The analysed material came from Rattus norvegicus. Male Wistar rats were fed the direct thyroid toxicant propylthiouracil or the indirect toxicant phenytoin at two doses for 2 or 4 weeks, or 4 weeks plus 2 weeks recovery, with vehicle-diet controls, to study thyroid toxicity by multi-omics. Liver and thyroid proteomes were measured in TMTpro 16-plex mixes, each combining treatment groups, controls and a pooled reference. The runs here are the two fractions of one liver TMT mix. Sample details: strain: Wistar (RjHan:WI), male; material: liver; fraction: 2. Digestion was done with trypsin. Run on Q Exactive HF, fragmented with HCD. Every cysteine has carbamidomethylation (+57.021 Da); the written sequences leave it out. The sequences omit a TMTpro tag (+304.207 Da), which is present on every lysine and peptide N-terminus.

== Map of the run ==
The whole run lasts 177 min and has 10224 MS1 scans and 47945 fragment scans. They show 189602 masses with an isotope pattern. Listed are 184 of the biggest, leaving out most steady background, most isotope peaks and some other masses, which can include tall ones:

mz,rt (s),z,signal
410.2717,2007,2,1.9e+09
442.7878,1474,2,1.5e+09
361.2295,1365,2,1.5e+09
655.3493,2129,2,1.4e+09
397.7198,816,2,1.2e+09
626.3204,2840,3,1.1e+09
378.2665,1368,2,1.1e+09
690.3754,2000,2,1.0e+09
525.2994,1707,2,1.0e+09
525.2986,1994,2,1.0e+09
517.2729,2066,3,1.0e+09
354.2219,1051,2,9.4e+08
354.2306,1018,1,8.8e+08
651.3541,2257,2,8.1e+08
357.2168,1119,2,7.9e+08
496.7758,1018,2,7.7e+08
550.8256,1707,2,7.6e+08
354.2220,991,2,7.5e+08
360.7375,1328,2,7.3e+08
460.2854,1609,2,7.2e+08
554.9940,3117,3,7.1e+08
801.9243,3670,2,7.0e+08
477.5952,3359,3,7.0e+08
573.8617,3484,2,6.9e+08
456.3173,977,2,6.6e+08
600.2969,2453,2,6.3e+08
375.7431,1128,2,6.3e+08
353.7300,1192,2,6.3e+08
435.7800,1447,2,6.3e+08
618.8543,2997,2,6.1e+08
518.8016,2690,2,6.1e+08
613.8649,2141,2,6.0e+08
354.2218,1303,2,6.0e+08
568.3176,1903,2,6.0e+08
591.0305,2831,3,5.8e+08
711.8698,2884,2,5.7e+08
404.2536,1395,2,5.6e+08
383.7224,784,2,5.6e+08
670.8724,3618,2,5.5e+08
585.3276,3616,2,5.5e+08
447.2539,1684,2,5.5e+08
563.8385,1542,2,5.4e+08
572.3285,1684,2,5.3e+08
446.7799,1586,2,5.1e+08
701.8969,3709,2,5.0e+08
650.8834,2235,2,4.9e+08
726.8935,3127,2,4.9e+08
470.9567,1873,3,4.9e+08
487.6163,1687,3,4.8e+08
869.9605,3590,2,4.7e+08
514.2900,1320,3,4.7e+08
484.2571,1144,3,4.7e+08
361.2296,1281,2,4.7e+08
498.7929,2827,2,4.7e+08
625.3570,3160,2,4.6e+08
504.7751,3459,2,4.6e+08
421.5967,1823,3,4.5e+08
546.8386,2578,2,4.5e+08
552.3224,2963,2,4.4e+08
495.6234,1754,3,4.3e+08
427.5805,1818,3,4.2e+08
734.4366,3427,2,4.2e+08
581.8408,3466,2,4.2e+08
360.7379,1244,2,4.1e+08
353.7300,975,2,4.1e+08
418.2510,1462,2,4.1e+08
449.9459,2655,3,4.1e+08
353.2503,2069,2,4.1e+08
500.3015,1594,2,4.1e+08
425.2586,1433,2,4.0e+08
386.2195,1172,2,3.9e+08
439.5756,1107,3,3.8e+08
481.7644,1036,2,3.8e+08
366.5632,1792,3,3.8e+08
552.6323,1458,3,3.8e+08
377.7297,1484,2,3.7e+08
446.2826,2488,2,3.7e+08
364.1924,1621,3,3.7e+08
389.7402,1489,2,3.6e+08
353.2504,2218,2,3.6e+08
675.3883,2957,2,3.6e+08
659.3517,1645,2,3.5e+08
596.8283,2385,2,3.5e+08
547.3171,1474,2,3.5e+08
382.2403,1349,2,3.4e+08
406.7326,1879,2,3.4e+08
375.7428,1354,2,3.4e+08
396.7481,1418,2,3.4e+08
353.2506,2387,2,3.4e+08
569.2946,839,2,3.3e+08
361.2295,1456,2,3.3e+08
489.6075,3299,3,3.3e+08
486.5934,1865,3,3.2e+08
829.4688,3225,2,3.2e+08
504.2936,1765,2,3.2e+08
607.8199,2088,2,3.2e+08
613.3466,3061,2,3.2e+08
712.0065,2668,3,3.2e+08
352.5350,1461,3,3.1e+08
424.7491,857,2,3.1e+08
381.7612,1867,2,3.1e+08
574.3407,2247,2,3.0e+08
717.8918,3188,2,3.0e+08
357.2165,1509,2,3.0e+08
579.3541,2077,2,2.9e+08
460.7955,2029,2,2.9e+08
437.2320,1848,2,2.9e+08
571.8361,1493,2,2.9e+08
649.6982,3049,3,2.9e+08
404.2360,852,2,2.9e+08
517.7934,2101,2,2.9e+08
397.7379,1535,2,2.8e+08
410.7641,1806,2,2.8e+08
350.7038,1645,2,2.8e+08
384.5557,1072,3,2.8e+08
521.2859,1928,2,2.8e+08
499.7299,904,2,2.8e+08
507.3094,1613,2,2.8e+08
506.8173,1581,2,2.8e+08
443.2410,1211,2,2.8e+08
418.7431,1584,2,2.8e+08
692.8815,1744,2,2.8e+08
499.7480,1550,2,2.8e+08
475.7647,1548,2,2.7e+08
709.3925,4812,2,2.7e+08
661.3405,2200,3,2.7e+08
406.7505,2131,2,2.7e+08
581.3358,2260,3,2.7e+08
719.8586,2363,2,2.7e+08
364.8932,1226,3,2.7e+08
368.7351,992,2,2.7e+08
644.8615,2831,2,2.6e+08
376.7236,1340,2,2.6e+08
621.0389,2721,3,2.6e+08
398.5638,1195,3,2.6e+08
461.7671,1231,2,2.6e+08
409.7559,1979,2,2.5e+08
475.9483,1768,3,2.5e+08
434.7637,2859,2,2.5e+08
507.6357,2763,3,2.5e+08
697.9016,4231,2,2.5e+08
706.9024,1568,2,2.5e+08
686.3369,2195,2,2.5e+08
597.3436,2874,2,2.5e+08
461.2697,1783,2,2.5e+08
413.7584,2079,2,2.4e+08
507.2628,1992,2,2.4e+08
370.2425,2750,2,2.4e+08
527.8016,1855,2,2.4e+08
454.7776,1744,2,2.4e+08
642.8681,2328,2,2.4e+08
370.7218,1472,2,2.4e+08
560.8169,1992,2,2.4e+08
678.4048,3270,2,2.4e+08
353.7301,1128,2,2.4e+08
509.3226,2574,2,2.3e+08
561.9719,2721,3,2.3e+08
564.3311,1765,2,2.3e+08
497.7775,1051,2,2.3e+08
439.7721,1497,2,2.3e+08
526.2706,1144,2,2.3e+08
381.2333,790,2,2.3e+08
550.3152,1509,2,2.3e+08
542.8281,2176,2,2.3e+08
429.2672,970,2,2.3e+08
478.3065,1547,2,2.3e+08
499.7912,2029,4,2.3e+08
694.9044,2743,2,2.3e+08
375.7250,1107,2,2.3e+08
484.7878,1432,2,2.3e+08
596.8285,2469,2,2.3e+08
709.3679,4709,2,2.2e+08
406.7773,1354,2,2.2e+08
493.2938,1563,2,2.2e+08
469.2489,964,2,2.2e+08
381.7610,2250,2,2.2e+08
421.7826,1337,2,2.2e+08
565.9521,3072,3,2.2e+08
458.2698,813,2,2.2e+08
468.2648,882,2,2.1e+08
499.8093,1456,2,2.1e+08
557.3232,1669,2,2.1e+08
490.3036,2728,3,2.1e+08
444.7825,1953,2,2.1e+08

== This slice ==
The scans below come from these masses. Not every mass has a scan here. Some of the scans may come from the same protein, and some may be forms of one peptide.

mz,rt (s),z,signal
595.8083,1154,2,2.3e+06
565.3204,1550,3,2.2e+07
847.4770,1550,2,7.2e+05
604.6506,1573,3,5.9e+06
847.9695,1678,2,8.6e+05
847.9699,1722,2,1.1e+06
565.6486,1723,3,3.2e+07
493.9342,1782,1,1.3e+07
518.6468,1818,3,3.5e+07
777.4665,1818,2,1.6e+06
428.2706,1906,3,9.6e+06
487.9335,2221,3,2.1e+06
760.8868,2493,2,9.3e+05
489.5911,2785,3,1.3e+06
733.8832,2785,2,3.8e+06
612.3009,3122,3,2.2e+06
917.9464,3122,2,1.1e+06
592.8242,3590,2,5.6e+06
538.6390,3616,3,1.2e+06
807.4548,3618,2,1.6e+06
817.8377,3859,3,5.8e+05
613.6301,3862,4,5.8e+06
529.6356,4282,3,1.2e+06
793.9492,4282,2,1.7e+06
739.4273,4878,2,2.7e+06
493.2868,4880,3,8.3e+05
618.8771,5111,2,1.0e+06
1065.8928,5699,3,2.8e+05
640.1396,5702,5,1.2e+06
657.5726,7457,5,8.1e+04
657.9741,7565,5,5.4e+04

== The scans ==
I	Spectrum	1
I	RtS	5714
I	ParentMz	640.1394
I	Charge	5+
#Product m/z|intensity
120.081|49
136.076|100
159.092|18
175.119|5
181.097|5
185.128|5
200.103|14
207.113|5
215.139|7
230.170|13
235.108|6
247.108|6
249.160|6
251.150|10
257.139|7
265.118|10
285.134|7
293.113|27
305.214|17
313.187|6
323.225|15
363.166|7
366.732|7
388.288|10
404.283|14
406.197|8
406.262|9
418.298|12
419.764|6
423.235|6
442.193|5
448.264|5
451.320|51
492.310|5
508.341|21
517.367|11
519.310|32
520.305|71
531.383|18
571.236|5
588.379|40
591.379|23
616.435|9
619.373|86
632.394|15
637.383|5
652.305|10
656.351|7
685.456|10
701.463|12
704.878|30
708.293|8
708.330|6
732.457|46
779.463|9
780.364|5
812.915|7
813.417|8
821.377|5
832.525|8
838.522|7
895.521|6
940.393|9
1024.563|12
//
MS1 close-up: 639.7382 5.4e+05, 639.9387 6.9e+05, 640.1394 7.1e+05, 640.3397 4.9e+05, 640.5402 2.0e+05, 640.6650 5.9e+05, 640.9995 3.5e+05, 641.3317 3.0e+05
Matches:
  TNVLYELAQYASEPSEQEHLHK selected as M+2 0.99
Fragment annotation: 136.076 imm Y, 185.128 internal-LA, 200.103 internal-AQ, 207.113 internal-YA-28, 235.108 internal-YA, 251.150 internal-HL, 265.118 internal-YE-28, 293.113 internal-YE, 305.214 tag ion, 313.187 internal-LAQ, 363.166 internal-AQY, 406.197 internal-LYE, 406.262 b1, 419.764 y4^2+, 442.193 internal-PSEQ, 451.320 y1, 492.310 a2, 520.305 b2, 571.236 internal-PSEQE, 588.379 y2, 591.379 a3, 619.373 b3, 656.351 y8^2+, 701.463 y3, 704.878 y9^2+, 708.293 internal-PSEQEH, 732.457 b4, 812.915 y11^2+, 813.417 y11^2+ M+1, 838.522 y4, 895.521 b5, 1024.563 b6

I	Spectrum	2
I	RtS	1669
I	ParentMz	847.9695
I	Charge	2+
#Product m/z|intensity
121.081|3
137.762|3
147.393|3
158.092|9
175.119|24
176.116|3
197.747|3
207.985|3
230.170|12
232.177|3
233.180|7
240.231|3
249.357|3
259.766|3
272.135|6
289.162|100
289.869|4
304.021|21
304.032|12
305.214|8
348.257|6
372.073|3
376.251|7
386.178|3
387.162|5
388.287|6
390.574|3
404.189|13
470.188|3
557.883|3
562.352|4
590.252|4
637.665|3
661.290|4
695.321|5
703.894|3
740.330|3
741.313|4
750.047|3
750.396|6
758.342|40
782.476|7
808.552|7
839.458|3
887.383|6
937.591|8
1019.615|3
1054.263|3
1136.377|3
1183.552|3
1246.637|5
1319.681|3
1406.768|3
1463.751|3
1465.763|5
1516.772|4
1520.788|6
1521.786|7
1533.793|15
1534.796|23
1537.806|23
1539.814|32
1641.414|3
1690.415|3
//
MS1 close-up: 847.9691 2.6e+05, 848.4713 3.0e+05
Matches:
  AKEPAGEN(+0.98)GGR 0.99
Fragment annotation: 158.092 y1-17, 175.119 y1, 272.135 y3-17, 289.162 y3, 305.214 tag ion, 348.257 a1, 376.251 b1, 386.178 y4-18, 387.162 y4-17, 404.189 y4, 470.188 internal-PAGEN(+0.98), 562.352 internal-KE, 590.252 y6, 661.290 y7, 703.894 b8^2+, 740.330 y8-18, 741.313 y8-17, 758.342 y8, 808.552 b2, 839.458 p-17^2+, 887.383 y9, 937.591 b3, 1319.681 y10, 1406.768 b8

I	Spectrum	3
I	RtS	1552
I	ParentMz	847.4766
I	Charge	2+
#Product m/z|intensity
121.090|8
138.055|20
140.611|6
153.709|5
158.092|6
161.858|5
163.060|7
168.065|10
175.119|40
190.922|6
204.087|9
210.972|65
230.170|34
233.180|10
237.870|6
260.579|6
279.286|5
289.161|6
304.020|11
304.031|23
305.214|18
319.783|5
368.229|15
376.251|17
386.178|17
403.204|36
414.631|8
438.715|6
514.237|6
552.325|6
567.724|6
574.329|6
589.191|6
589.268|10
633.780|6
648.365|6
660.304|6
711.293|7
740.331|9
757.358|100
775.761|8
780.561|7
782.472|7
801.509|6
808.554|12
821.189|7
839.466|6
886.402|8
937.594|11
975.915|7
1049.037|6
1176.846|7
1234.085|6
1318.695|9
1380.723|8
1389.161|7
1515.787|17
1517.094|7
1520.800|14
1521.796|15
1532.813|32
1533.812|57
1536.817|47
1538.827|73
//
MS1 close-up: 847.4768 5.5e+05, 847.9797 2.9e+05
Compared with scan 2, the neutral mass is about 0.99 Da lighter. Recurring here: scan 2's b1, b2, b3, y1 and y3. Moved by the same mass: scan 2's y4 to 403.204, y6 to 589.268, y7 to 660.304, y8 to 757.358, y9 to 886.402.
Matches:
  AKEPAGENGGR 0.99
Fragment annotation: 158.092 y1-17, 175.119 y1, 289.161 y3, 305.214 tag ion, 376.251 b1, 386.178 y4-17, 403.204 y4, 514.237 y5-18, 589.268 y6, 660.304 y7, 740.331 y8-17, 757.358 y8, 780.561 a2, 808.554 b2, 886.402 y9, 937.594 b3, 1318.695 y10

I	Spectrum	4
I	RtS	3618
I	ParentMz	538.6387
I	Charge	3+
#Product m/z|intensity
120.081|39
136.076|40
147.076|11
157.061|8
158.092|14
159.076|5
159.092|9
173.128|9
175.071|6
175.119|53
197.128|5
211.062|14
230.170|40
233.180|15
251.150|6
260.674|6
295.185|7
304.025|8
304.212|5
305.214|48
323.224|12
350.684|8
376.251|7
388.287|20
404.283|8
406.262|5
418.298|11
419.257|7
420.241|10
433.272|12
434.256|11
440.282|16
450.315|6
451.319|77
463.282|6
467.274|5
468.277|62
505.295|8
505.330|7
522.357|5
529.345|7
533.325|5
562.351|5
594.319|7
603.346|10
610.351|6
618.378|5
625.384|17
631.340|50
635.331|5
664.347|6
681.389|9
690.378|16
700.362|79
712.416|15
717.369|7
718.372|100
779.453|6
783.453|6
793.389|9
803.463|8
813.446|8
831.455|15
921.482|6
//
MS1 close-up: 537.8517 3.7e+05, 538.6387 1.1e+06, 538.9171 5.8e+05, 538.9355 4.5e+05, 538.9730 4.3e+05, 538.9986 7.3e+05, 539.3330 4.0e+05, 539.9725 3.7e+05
Matches:
  YYSIASSSK 0.99
Fragment annotation: 136.076 imm Y, 147.076 internal-SS-28, 157.061 internal-SS-18, 159.076 internal-AS, 175.071 internal-SS, 260.674 y2-18^2+, 305.214 tag ion, 440.282 a1, 451.319 y1, 468.277 b1, 603.346 a2, 625.384 y3, 631.340 b2, 690.378 a3, 700.362 b3-18, 712.416 y4, 718.372 b3, 783.453 y5, 803.463 a4, 813.446 b4-18, 831.455 b4

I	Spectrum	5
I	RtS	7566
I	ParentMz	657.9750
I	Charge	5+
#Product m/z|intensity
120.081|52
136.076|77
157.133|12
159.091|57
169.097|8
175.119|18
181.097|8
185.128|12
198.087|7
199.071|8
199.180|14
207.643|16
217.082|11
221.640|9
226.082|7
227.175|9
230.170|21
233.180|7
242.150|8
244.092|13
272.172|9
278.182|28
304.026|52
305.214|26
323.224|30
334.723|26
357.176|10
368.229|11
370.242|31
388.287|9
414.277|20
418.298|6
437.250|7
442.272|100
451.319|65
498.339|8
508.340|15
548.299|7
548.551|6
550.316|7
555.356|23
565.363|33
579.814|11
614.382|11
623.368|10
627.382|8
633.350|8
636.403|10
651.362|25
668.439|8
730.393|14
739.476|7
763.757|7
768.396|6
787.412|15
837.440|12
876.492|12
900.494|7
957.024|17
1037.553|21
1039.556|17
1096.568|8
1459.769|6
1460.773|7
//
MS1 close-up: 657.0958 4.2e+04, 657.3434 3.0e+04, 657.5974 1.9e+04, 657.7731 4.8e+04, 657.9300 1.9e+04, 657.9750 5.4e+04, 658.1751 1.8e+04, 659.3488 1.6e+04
Matches:
  HILAILQDYPSLRPPIDHLCELLPR selected as M+2 0.99
Fragment annotation: 136.076 imm Y, 157.133 internal-LA-28, 175.119 y1, 185.128 internal-LA, 199.180 internal-IL-28, 221.640 b1^2+, 227.175 internal-IL, 242.150 internal-LQ, 244.092 internal-QD, 272.172 y2, 278.182 b2^2+, 305.214 tag ion, 334.723 b3^2+, 357.176 internal-LQD, 368.229 y3-17, 370.242 b4^2+, 414.277 a1, 442.272 b1, 498.339 y4, 555.356 b2, 627.382 y5, 668.439 b3, 730.393 y12^2+, 739.476 b4, 787.412 y6, 900.494 y7, 957.024 y16^2+, 1037.553 y8, 1459.769 y12, 1460.773 y12 M+1

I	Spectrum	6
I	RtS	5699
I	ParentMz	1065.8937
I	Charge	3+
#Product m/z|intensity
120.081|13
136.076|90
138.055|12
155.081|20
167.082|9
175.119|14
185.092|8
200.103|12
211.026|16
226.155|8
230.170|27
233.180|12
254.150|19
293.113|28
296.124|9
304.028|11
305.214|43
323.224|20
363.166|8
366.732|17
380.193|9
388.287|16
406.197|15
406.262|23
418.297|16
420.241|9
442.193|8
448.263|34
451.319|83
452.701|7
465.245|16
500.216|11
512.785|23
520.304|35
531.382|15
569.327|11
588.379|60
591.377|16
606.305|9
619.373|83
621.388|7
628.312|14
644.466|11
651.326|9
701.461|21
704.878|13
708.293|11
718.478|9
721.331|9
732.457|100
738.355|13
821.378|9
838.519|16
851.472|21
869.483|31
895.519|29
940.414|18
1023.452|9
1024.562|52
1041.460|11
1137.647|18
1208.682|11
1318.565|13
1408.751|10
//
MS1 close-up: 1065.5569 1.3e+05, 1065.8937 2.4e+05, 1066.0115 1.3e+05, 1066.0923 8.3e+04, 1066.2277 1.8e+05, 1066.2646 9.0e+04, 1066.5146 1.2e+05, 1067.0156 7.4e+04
Matches:
  TNVLYELAQYASEPSEQEHLHK selected as M+1 0.99
Fragment annotation: 136.076 imm Y, 167.082 internal-PS-18, 185.092 internal-PS, 200.103 internal-AQ, 293.113 internal-YE, 305.214 tag ion, 363.166 internal-AQY, 380.193 internal-EHL, 406.197 internal-LYE, 406.262 b1, 442.193 internal-PSEQ, 451.319 y1, 520.304 b2, 588.379 y2, 591.377 a3, 619.373 b3, 701.461 y3, 704.878 y9^2+, 708.293 internal-PSEQEH, 732.457 b4, 838.519 y4, 895.519 b5, 1024.562 b6, 1137.647 b7, 1208.682 b8, 1408.751 y9

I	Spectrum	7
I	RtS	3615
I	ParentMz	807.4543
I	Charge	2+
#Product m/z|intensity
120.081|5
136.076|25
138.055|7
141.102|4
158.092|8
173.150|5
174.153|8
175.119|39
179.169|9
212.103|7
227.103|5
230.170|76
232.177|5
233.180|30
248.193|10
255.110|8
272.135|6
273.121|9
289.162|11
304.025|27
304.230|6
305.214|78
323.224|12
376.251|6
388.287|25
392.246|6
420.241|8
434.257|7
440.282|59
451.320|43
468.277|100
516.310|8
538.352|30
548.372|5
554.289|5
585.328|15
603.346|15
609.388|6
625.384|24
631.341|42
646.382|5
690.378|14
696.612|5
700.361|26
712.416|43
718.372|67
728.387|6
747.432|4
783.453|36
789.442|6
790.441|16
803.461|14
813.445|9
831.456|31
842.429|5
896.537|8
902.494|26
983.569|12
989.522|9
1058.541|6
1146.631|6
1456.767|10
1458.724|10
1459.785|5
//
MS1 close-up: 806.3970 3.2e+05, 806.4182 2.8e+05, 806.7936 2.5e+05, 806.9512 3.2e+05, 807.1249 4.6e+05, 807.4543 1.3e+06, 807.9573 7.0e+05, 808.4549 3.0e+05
Same neutral mass as scan 4, at another charge and at about the same time. The peaks in common include scan 4's b1, b2, b3, b4, y1, y3, y4 and y5.
Matches:
  YYSIASSSK 0.99
Fragment annotation: 136.076 imm Y, 305.214 tag ion, 440.282 a1, 451.320 y1, 468.277 b1, 538.352 y2, 603.346 a2, 625.384 y3, 631.341 b2, 690.378 a3, 700.361 b3-18, 712.416 y4, 718.372 b3, 783.453 y5, 803.461 a4, 813.445 b4-18, 831.456 b4, 896.537 y6, 902.494 b5, 983.569 y7, 989.522 b6, 1058.541 b7-18, 1146.631 y8

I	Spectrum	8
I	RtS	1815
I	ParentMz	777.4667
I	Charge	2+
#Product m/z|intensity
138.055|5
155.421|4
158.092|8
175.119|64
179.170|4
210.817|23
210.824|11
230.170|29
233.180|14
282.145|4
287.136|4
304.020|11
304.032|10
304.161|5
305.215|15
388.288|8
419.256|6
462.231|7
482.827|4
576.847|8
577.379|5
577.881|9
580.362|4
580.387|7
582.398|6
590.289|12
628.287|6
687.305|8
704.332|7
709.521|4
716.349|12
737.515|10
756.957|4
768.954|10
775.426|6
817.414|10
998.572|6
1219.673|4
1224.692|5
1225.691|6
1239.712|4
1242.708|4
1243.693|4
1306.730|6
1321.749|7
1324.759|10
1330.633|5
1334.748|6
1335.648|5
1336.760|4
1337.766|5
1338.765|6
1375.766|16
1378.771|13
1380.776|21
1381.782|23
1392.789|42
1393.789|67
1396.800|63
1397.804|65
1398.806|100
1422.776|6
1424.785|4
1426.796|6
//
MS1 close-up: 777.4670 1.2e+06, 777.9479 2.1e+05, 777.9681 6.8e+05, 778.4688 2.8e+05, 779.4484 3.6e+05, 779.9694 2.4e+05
Matches:
  KLNQGTER 0.99
Fragment annotation: 158.092 y1-17, 175.119 y1, 287.136 y2-17, 304.161 y2, 305.215 tag ion, 462.231 y4, 590.289 y5, 687.305 y6-17, 704.332 y6, 709.521 a1, 737.515 b1, 768.954 p-17^2+, 817.414 y7

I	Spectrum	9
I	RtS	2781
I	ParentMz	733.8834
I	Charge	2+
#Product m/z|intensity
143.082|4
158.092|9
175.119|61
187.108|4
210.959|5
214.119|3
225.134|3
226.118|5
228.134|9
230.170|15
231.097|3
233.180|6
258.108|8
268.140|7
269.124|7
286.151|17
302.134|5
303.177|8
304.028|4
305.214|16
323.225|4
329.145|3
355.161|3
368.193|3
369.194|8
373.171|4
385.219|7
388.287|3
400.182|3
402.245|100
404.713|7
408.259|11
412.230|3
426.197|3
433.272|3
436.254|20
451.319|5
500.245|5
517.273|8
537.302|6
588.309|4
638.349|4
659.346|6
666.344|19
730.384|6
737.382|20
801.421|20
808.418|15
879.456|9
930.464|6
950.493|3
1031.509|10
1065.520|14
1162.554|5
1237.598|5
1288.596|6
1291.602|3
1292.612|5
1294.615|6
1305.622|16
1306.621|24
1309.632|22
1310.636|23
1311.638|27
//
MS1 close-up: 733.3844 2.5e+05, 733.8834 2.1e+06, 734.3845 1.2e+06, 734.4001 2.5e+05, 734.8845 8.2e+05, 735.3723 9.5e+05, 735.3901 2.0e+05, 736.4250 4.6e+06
Matches:
  MTEAAAADVQR 0.99
Fragment annotation: 143.082 internal-AA, 158.092 y1-17, 175.119 y1, 214.119 internal-AAA, 228.134 internal-VQ, 231.097 internal-TE, 258.108 internal-AAD, 286.151 y2-17, 302.134 internal-TEA, 303.177 y2, 305.214 tag ion, 329.145 internal-AAAD, 373.171 internal-TEAA, 385.219 y3-17, 402.245 y3, 408.259 a1, 436.254 b1, 500.245 y4-17, 517.273 y4, 537.302 b2, 588.309 y5, 638.349 a3, 659.346 y6, 666.344 b3, 730.384 y7, 737.382 b4, 801.421 y8, 808.418 b5, 879.456 b6, 930.464 y9, 950.493 b7, 1031.509 y10, 1065.520 b8

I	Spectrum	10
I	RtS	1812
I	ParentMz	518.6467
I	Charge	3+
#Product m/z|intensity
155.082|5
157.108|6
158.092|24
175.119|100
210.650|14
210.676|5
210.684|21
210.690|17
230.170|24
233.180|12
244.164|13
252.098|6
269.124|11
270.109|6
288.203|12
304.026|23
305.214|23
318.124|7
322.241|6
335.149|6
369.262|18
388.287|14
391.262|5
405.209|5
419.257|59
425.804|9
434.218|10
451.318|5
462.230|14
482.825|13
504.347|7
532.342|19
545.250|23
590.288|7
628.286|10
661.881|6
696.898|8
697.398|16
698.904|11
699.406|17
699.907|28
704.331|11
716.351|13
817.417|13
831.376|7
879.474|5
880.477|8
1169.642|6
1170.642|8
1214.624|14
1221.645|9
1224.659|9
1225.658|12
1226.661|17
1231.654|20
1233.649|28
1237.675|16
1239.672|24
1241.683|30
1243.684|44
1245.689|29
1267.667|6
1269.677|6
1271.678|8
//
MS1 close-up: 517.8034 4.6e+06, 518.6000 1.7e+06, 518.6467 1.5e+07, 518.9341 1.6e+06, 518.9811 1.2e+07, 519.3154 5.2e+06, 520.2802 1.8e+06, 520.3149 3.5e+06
Same neutral mass as scan 8, in a different charge state and at about the same time. Recurring here: scan 8's y1, y4, y5, y6 and y7.
Matches:
  KLNQGTER 0.99
Fragment annotation: 157.108 y1-18, 158.092 y1-17, 175.119 y1, 305.214 tag ion, 369.262 b1^2+, 405.209 y3, 425.804 b2^2+, 462.230 y4, 482.825 b3^2+, 590.288 y5, 704.331 y6, 817.417 y7

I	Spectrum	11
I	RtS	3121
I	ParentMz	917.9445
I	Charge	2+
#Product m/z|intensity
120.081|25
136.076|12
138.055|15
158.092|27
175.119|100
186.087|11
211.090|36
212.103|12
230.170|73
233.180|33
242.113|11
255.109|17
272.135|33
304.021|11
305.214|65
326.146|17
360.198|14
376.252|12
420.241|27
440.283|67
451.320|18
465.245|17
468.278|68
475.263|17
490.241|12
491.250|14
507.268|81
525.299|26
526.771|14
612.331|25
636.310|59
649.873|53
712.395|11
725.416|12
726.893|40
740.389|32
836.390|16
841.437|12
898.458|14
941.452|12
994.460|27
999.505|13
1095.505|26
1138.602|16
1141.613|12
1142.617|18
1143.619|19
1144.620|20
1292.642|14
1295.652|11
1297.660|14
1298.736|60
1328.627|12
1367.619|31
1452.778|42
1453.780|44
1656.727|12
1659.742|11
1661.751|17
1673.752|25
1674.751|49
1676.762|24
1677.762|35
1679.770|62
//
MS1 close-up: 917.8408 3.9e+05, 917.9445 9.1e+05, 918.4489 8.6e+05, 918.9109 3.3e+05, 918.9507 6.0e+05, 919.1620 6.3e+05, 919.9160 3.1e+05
Matches:
  YGSQTGTAEEFANR 0.99
Fragment annotation: 120.081 imm F, 136.076 imm Y, 158.092 y1-17, 175.119 y1, 186.087 internal-AN, 272.135 y2-17, 305.214 tag ion, 360.198 y3, 440.283 a1, 468.278 b1, 490.241 y4-17, 507.268 y4, 525.299 b2, 612.331 b3, 636.310 y5, 712.395 a4, 740.389 b4, 836.390 y7, 841.437 b5, 898.458 b6, 994.460 y9, 999.505 b7, 1095.505 y10, 1328.627 b10, 1367.619 y13

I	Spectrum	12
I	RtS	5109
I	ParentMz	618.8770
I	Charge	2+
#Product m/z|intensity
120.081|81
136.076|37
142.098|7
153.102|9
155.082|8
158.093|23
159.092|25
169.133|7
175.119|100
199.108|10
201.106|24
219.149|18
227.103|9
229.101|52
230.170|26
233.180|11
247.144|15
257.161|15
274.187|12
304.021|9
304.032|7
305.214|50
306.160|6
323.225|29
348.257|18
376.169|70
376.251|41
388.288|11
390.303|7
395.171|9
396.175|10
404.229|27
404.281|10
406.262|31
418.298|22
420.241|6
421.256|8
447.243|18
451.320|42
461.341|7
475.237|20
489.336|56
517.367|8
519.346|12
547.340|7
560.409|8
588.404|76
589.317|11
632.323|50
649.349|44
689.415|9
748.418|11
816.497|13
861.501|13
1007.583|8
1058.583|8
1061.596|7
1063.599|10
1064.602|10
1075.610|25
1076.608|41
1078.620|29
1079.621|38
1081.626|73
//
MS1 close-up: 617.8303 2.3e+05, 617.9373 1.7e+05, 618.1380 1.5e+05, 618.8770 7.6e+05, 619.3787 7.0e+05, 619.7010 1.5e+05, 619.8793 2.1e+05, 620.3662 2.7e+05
Matches:
  ALVPMFVR 0.99
Fragment annotation: 120.081 imm F, 158.093 y1-17, 175.119 y1, 257.161 y2-17, 274.187 y2, 305.214 tag ion, 348.257 a1, 376.169 internal-PMF, 376.251 b1, 404.229 y3-17, 421.256 y3, 461.341 a2, 475.237 internal-VPMF, 489.336 b2, 560.409 a3, 588.404 b3, 632.323 y5-17, 649.349 y5, 748.418 y6, 816.497 b5, 861.501 y7

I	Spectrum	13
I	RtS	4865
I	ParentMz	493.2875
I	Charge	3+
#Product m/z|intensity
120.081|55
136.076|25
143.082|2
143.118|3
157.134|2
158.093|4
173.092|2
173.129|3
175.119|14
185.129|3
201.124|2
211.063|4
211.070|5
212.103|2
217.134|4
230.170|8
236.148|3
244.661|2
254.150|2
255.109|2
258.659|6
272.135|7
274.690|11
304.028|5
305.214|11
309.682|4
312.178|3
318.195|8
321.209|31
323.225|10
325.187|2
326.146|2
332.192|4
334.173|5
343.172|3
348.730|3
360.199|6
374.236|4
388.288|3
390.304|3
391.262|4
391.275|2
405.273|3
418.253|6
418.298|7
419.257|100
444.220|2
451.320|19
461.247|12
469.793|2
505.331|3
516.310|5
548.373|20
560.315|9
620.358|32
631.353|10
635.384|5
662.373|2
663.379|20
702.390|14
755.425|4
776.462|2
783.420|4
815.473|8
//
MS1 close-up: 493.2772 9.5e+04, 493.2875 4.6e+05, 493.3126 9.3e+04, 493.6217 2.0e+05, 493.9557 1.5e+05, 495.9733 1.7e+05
Matches:
  NPFLAAVTANR 0.99
Fragment annotation: 120.081 imm F, 143.082 internal-AA, 157.134 internal-LA-28, 158.093 y1-17, 173.092 internal-TA, 173.129 internal-VT-28, 175.119 y1, 185.129 internal-LA, 201.124 internal-VT, 272.135 y2-17, 305.214 tag ion, 343.172 y3-17, 360.199 y3, 391.262 a1, 419.257 b1, 444.220 y4-17, 461.247 y4, 516.310 b2, 560.315 y5, 631.353 y6, 635.384 a3, 663.379 b3, 702.390 y7, 776.462 b4, 815.473 y8

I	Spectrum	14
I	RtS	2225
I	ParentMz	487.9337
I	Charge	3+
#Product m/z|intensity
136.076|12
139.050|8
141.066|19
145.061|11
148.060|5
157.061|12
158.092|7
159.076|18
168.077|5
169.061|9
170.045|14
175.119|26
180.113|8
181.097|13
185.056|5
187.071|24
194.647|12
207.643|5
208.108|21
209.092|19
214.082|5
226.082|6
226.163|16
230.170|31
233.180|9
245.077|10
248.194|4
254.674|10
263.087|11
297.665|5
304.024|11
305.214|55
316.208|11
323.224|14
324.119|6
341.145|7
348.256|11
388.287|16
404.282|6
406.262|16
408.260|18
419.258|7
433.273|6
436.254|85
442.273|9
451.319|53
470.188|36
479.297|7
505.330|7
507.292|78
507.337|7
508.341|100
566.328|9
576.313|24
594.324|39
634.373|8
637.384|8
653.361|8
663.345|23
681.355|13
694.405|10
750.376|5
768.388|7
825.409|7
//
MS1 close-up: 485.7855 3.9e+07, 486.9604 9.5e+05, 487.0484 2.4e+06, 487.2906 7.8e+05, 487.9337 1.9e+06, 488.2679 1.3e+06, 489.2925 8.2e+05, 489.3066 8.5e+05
Matches:
  MASSSGEGK 0.99
Fragment annotation: 141.066 internal-AS-18, 145.061 internal-SG, 159.076 internal-AS, 169.061 internal-GE-18, 187.071 internal-GE, 226.163 y1^2+, 254.674 y2^2+, 305.214 tag ion, 408.260 a1, 436.254 b1, 451.319 y1, 479.297 a2, 507.292 b2, 508.341 y2, 566.328 a3, 576.313 b3-18, 594.324 b3, 637.384 y3, 653.361 a4, 663.345 b4-18, 681.355 b4, 694.405 y4, 750.376 b5-18, 768.388 b5, 825.409 b6

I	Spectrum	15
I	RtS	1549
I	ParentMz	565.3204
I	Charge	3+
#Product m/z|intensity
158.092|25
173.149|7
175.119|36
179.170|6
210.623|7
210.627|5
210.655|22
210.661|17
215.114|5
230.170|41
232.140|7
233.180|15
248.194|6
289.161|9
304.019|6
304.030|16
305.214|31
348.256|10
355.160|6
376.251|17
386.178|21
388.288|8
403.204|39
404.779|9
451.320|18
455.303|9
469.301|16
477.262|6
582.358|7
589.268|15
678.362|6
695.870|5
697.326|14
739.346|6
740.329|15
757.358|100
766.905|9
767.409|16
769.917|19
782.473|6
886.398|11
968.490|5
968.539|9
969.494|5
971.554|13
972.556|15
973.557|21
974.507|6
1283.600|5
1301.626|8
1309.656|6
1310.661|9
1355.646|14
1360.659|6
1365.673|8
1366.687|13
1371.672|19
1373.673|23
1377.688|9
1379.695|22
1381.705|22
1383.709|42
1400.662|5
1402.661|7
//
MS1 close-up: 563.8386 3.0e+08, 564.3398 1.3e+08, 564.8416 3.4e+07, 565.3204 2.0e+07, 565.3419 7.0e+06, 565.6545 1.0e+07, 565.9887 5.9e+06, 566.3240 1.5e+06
The same neutral mass as scan 3, in a different charge state and at about the same time. The peaks in common include scan 3's b1, y1, y3, y4, y6, y8 and y9.
Matches:
  AKEPAGENGGR 0.99
Fragment annotation: 158.092 y1-17, 175.119 y1, 215.114 y2-17, 232.140 y2, 289.161 y3, 305.214 tag ion, 348.256 a1, 355.160 internal-EPAG, 376.251 b1, 386.178 y4-17, 403.204 y4, 404.779 b2^2+, 469.301 b3^2+, 589.268 y6, 739.346 y8-18, 740.329 y8-17, 757.358 y8, 886.398 y9

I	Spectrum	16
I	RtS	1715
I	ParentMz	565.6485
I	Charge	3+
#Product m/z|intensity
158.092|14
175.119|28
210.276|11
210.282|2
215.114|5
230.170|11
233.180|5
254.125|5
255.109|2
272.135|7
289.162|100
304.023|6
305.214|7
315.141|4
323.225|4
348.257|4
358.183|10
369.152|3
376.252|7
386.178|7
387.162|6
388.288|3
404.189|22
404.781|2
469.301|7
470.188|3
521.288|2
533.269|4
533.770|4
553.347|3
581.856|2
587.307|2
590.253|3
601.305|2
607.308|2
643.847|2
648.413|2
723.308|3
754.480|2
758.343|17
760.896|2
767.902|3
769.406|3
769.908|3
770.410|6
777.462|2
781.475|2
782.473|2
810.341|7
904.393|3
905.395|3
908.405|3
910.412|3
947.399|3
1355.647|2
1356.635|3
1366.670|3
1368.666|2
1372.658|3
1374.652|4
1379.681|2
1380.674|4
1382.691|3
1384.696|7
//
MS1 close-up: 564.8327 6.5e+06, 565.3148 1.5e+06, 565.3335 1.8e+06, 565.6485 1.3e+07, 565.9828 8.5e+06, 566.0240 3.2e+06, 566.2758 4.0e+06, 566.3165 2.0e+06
The same neutral mass as scan 2, in a different charge state. The peaks in common include scan 2's b1, y1, y3, y4, y6 and y8.
Matches:
  AKEPAGEN(+0.98)GGR 0.99
Fragment annotation: 158.092 y1-17, 175.119 y1, 215.114 y2-17, 272.135 y3-17, 289.162 y3, 305.214 tag ion, 348.257 a1, 376.252 b1, 386.178 y4-18, 387.162 y4-17, 404.189 y4, 404.781 b2^2+, 469.301 b3^2+, 470.188 internal-PAGEN(+0.98), 553.347 b5^2+, 581.856 b6^2+, 590.253 y6, 758.343 y8

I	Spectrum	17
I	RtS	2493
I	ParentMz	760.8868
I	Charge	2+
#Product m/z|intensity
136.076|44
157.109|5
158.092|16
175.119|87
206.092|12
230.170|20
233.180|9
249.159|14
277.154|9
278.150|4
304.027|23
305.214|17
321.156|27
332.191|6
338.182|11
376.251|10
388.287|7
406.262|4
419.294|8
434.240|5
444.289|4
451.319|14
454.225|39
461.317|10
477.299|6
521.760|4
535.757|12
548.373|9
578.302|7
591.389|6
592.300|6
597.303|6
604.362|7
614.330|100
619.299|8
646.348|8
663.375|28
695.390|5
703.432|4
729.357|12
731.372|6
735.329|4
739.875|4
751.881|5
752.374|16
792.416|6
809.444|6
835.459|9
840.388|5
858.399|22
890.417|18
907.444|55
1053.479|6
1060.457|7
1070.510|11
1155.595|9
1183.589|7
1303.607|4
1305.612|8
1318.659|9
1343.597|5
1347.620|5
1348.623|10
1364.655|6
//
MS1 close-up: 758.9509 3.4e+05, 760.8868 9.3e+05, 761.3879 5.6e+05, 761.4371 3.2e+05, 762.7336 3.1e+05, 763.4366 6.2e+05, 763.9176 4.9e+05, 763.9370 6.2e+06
Matches:
  RSDEDYLYR 0.99
Fragment annotation: 136.076 imm Y, 157.109 y1-18, 158.092 y1-17, 175.119 y1, 249.159 internal-YL-28, 277.154 internal-YL, 305.214 tag ion, 321.156 y2-17, 338.182 y2, 434.240 y3-17, 454.225 b5^2+, 461.317 b1, 535.757 b6^2+, 592.300 b7^2+, 597.303 y4-17, 614.330 y4, 646.348 b3-17, 663.375 b3, 729.357 y5, 751.881 p-18^2+, 752.374 p-17^2+, 792.416 b4, 840.388 y6-18, 858.399 y6, 890.417 b5-17, 907.444 b5, 1053.479 b6-17, 1060.457 y8, 1070.510 b6, 1155.595 a7, 1183.589 b7

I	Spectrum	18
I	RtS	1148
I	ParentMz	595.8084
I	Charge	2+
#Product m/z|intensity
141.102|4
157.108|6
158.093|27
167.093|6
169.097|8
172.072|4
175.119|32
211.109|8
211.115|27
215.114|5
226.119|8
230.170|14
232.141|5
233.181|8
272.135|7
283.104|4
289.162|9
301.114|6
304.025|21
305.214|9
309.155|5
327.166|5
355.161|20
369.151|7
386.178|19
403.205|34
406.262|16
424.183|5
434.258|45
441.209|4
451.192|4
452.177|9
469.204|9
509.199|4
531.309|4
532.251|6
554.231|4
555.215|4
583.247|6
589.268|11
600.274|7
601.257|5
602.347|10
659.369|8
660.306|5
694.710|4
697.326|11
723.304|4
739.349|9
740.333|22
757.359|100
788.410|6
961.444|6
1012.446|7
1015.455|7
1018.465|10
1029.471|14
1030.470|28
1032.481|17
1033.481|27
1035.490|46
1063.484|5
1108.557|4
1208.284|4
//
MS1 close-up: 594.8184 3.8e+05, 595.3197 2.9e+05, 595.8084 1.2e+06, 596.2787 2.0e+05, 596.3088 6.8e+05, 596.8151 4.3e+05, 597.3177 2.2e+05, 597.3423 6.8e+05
Against scan 3, this peptide measures about 503.34 Da lighter. Shared peaks include scan 3's y1, y3, y4, y6, y7 and y8. Shifted by that mass: scan 3's b3 to 434.258 (b1 here).
Matches:
  EPAGENGGR 0.99
Fragment annotation: 141.102 internal-PA-28, 157.108 y1-18, 158.093 y1-17, 169.097 internal-PA, 172.072 internal-NG, 175.119 y1, 215.114 y2-17, 226.119 internal-PAG, 232.141 y2, 272.135 y3-17, 283.104 internal-GEN-18, 289.162 y3, 301.114 internal-GEN, 305.214 tag ion, 355.161 internal-PAGE, 386.178 y4-17, 403.205 y4, 406.262 a1, 434.258 b1, 469.204 internal-PAGEN, 531.309 b2, 532.251 y5, 589.268 y6, 602.347 b3, 659.369 b4, 660.306 y7, 739.349 y8-18, 740.333 y8-17, 757.359 y8, 788.410 b5

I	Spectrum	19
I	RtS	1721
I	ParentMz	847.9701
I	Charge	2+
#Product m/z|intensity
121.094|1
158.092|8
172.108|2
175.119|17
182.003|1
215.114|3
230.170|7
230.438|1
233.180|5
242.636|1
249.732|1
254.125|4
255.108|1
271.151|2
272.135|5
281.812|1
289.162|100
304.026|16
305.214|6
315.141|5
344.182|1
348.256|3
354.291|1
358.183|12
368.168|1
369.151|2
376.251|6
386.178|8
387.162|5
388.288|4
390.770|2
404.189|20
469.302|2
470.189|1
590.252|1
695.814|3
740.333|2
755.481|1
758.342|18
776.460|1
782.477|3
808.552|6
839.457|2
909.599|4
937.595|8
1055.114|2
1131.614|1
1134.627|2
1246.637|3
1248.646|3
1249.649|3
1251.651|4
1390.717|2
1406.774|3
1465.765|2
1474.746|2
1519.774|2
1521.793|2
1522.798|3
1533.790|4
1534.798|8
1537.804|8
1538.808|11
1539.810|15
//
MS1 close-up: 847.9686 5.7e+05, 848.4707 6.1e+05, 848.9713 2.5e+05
The same precursor as scan 2. The peaks in common include that scan's b2, b3, b8, y1, y3, y4, y6 and y8.
Matches:
  AKEPAGEN(+0.98)GGR 0.99
Fragment annotation: 158.092 y1-17, 175.119 y1, 215.114 y2-17, 271.151 y3-18, 272.135 y3-17, 289.162 y3, 305.214 tag ion, 348.256 a1, 376.251 b1, 386.178 y4-18, 387.162 y4-17, 404.189 y4, 470.189 internal-PAGEN(+0.98), 590.252 y6, 740.333 y8-18, 758.342 y8, 808.552 b2, 839.457 p-17^2+, 909.599 a3, 937.595 b3, 1406.774 b8

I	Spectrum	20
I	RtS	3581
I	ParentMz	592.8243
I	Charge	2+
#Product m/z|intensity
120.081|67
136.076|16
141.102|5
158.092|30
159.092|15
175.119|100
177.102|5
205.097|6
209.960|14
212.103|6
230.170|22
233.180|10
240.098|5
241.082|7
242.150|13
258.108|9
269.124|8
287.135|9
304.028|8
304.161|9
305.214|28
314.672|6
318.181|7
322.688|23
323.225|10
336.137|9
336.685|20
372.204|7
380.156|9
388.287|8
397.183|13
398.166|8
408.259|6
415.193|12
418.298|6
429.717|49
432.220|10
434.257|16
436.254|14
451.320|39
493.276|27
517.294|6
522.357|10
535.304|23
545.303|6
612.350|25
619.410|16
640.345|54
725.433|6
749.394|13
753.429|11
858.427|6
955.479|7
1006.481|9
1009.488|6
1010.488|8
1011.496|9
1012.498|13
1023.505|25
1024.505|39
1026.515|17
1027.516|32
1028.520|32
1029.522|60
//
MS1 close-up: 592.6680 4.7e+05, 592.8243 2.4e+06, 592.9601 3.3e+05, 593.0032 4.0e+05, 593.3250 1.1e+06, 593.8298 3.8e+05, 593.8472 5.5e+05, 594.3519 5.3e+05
Matches:
  MGFIQER 0.99
Fragment annotation: 120.081 imm F, 158.092 y1-17, 175.119 y1, 287.135 y2-17, 304.161 y2, 305.214 tag ion, 318.181 internal-GFI, 408.259 a1, 415.193 y3-17, 432.220 y3, 436.254 b1, 493.276 b2, 545.303 y4, 612.350 a3, 640.345 b3, 725.433 a4, 749.394 y6, 753.429 b4

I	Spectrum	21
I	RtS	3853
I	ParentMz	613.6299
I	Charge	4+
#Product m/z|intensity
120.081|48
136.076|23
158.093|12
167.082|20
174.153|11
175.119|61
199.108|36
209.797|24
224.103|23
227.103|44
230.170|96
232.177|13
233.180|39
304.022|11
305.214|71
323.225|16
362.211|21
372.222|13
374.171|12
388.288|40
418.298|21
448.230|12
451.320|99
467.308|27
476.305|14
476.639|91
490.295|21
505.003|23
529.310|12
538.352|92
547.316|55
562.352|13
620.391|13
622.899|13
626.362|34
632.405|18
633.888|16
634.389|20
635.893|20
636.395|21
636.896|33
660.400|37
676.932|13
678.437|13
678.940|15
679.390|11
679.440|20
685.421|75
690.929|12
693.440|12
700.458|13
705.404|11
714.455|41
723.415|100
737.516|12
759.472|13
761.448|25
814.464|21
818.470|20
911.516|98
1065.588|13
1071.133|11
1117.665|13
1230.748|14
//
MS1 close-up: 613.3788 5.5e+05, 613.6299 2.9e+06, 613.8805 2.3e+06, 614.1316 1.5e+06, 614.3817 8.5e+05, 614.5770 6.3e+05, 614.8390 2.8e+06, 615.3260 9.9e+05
Matches:
  KKEEIPEFSK 0.99
Fragment annotation: 120.081 imm F, 305.214 tag ion, 374.171 internal-PEF, 451.320 y1, 476.639 b4^3+, 538.352 y2, 685.421 y3, 714.455 b4^2+, 737.516 b1, 814.464 y4, 911.516 y5

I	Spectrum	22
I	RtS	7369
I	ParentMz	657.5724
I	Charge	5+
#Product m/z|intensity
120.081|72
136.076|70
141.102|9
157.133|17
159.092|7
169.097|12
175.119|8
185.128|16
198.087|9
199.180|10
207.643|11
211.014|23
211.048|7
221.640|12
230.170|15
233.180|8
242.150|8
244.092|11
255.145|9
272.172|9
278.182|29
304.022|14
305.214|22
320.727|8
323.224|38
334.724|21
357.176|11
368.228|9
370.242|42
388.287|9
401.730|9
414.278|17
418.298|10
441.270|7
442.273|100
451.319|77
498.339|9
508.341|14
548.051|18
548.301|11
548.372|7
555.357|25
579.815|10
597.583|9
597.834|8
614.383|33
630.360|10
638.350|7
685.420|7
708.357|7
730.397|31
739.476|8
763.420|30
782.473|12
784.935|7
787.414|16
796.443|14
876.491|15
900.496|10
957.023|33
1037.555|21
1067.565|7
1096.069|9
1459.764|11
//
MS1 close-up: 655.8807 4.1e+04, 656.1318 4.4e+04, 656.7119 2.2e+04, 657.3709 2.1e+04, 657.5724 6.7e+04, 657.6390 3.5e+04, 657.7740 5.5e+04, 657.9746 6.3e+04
Matches:
  HILAILQDYPSLRPPIDHLCELLPR 0.99
Fragment annotation: 136.076 imm Y, 157.133 internal-LA-28, 175.119 y1, 185.128 internal-LA, 221.640 b1^2+, 242.150 internal-LQ, 244.092 internal-QD, 255.145 y2-17, 272.172 y2, 278.182 b2^2+, 305.214 tag ion, 334.724 b3^2+, 357.176 internal-LQD, 368.228 y3-17, 370.242 b4^2+, 414.278 a1, 442.273 b1, 498.339 y4, 555.357 b2, 638.350 y16^3+, 739.476 b4, 787.414 y6, 900.496 y7, 957.023 y16^2+, 1037.555 y8, 1096.069 y18^2+, 1459.764 y12

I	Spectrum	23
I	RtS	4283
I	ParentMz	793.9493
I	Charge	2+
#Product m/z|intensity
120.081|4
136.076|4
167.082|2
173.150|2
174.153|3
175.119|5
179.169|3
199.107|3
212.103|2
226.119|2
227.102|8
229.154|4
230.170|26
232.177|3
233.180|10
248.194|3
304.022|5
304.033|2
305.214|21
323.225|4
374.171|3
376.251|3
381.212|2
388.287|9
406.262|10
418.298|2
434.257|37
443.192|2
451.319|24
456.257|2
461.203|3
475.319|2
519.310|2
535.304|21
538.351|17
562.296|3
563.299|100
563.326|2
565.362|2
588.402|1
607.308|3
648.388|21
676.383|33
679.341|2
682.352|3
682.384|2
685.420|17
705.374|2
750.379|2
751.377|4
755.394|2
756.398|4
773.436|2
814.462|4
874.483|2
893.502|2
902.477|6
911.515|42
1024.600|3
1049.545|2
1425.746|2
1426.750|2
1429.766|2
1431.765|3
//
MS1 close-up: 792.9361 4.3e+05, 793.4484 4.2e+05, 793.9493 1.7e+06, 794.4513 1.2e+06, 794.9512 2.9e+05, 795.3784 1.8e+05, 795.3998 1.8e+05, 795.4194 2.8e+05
Compared with scan 21, the neutral mass is about 864.61 Da lighter. Shared peaks include that scan's y1, y2, y3, y4 and y5.
Matches:
  EEIPEFSK 0.99
Fragment annotation: 120.081 imm F, 199.107 internal-PE-28, 227.102 internal-PE, 305.214 tag ion, 374.171 internal-PEF, 406.262 a1, 434.257 b1, 451.319 y1, 456.257 y5^2+, 461.203 internal-PEFS, 535.304 a2, 538.351 y2, 563.299 b2, 648.388 a3, 676.383 b3, 685.420 y3, 773.436 b4, 814.462 y4, 874.483 a5, 893.502 y5-18, 902.477 b5, 911.515 y5, 1024.600 y6, 1049.545 b6

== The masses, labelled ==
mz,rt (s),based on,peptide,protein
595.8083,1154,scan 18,EPAGENGGR,Por
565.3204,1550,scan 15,AKEPAGENGGR,Por
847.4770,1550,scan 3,AKEPAGENGGR,Por
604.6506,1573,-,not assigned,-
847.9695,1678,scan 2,AKEPAGEN(+0.98)GGR,Por
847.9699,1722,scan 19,AKEPAGEN(+0.98)GGR,Por
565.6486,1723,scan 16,AKEPAGEN(+0.98)GGR,Por
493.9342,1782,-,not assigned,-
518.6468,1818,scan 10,KLNQGTER,Por
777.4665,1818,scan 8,KLNQGTER,Por
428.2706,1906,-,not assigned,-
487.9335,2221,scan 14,MASSSGEGK,Por
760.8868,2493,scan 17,RSDEDYLYR,Por
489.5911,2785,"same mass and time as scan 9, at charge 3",MTEAAAADVQR,Cndp2
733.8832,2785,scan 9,MTEAAAADVQR,Cndp2
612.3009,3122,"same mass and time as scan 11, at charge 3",YGSQTGTAEEFANR,Por
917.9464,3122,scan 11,YGSQTGTAEEFANR,Por
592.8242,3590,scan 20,MGFIQER,Por
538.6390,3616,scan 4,YYSIASSSK,Por
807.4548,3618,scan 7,YYSIASSSK,Por
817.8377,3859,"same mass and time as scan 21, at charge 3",KKEEIPEFSK,Por
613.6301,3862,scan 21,KKEEIPEFSK,Por
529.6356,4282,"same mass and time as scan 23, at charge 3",EEIPEFSK,Por
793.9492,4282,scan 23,EEIPEFSK,Por
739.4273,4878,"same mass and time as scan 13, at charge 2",NPFLAAVTANR,Por
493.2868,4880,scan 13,NPFLAAVTANR,Por
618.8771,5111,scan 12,ALVPMFVR,Por
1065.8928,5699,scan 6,TNVLYELAQYASEPSEQEHLHK selected as M+1,Por
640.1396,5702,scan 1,TNVLYELAQYASEPSEQEHLHK selected as M+2,Por
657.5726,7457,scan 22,HILAILQDYPSLRPPIDHLCELLPR,Por
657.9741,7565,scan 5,HILAILQDYPSLRPPIDHLCELLPR selected as M+2,Por

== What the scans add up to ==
- Scans 1, 2, 3, 4, 5, 6, 7, 8, 10, 11, 12, 13, 14, 15, 16, 17, 18, 19, 20, 21, 22 and 23: 14 peptides of NADPH--cytochrome P450 reductase (Por, P00388). These scans cover residues 47-56, 84-97, 280-298, 383-413, 426-450, 455-463, 496-514, 541-547 and 568-576 of its 678 residues.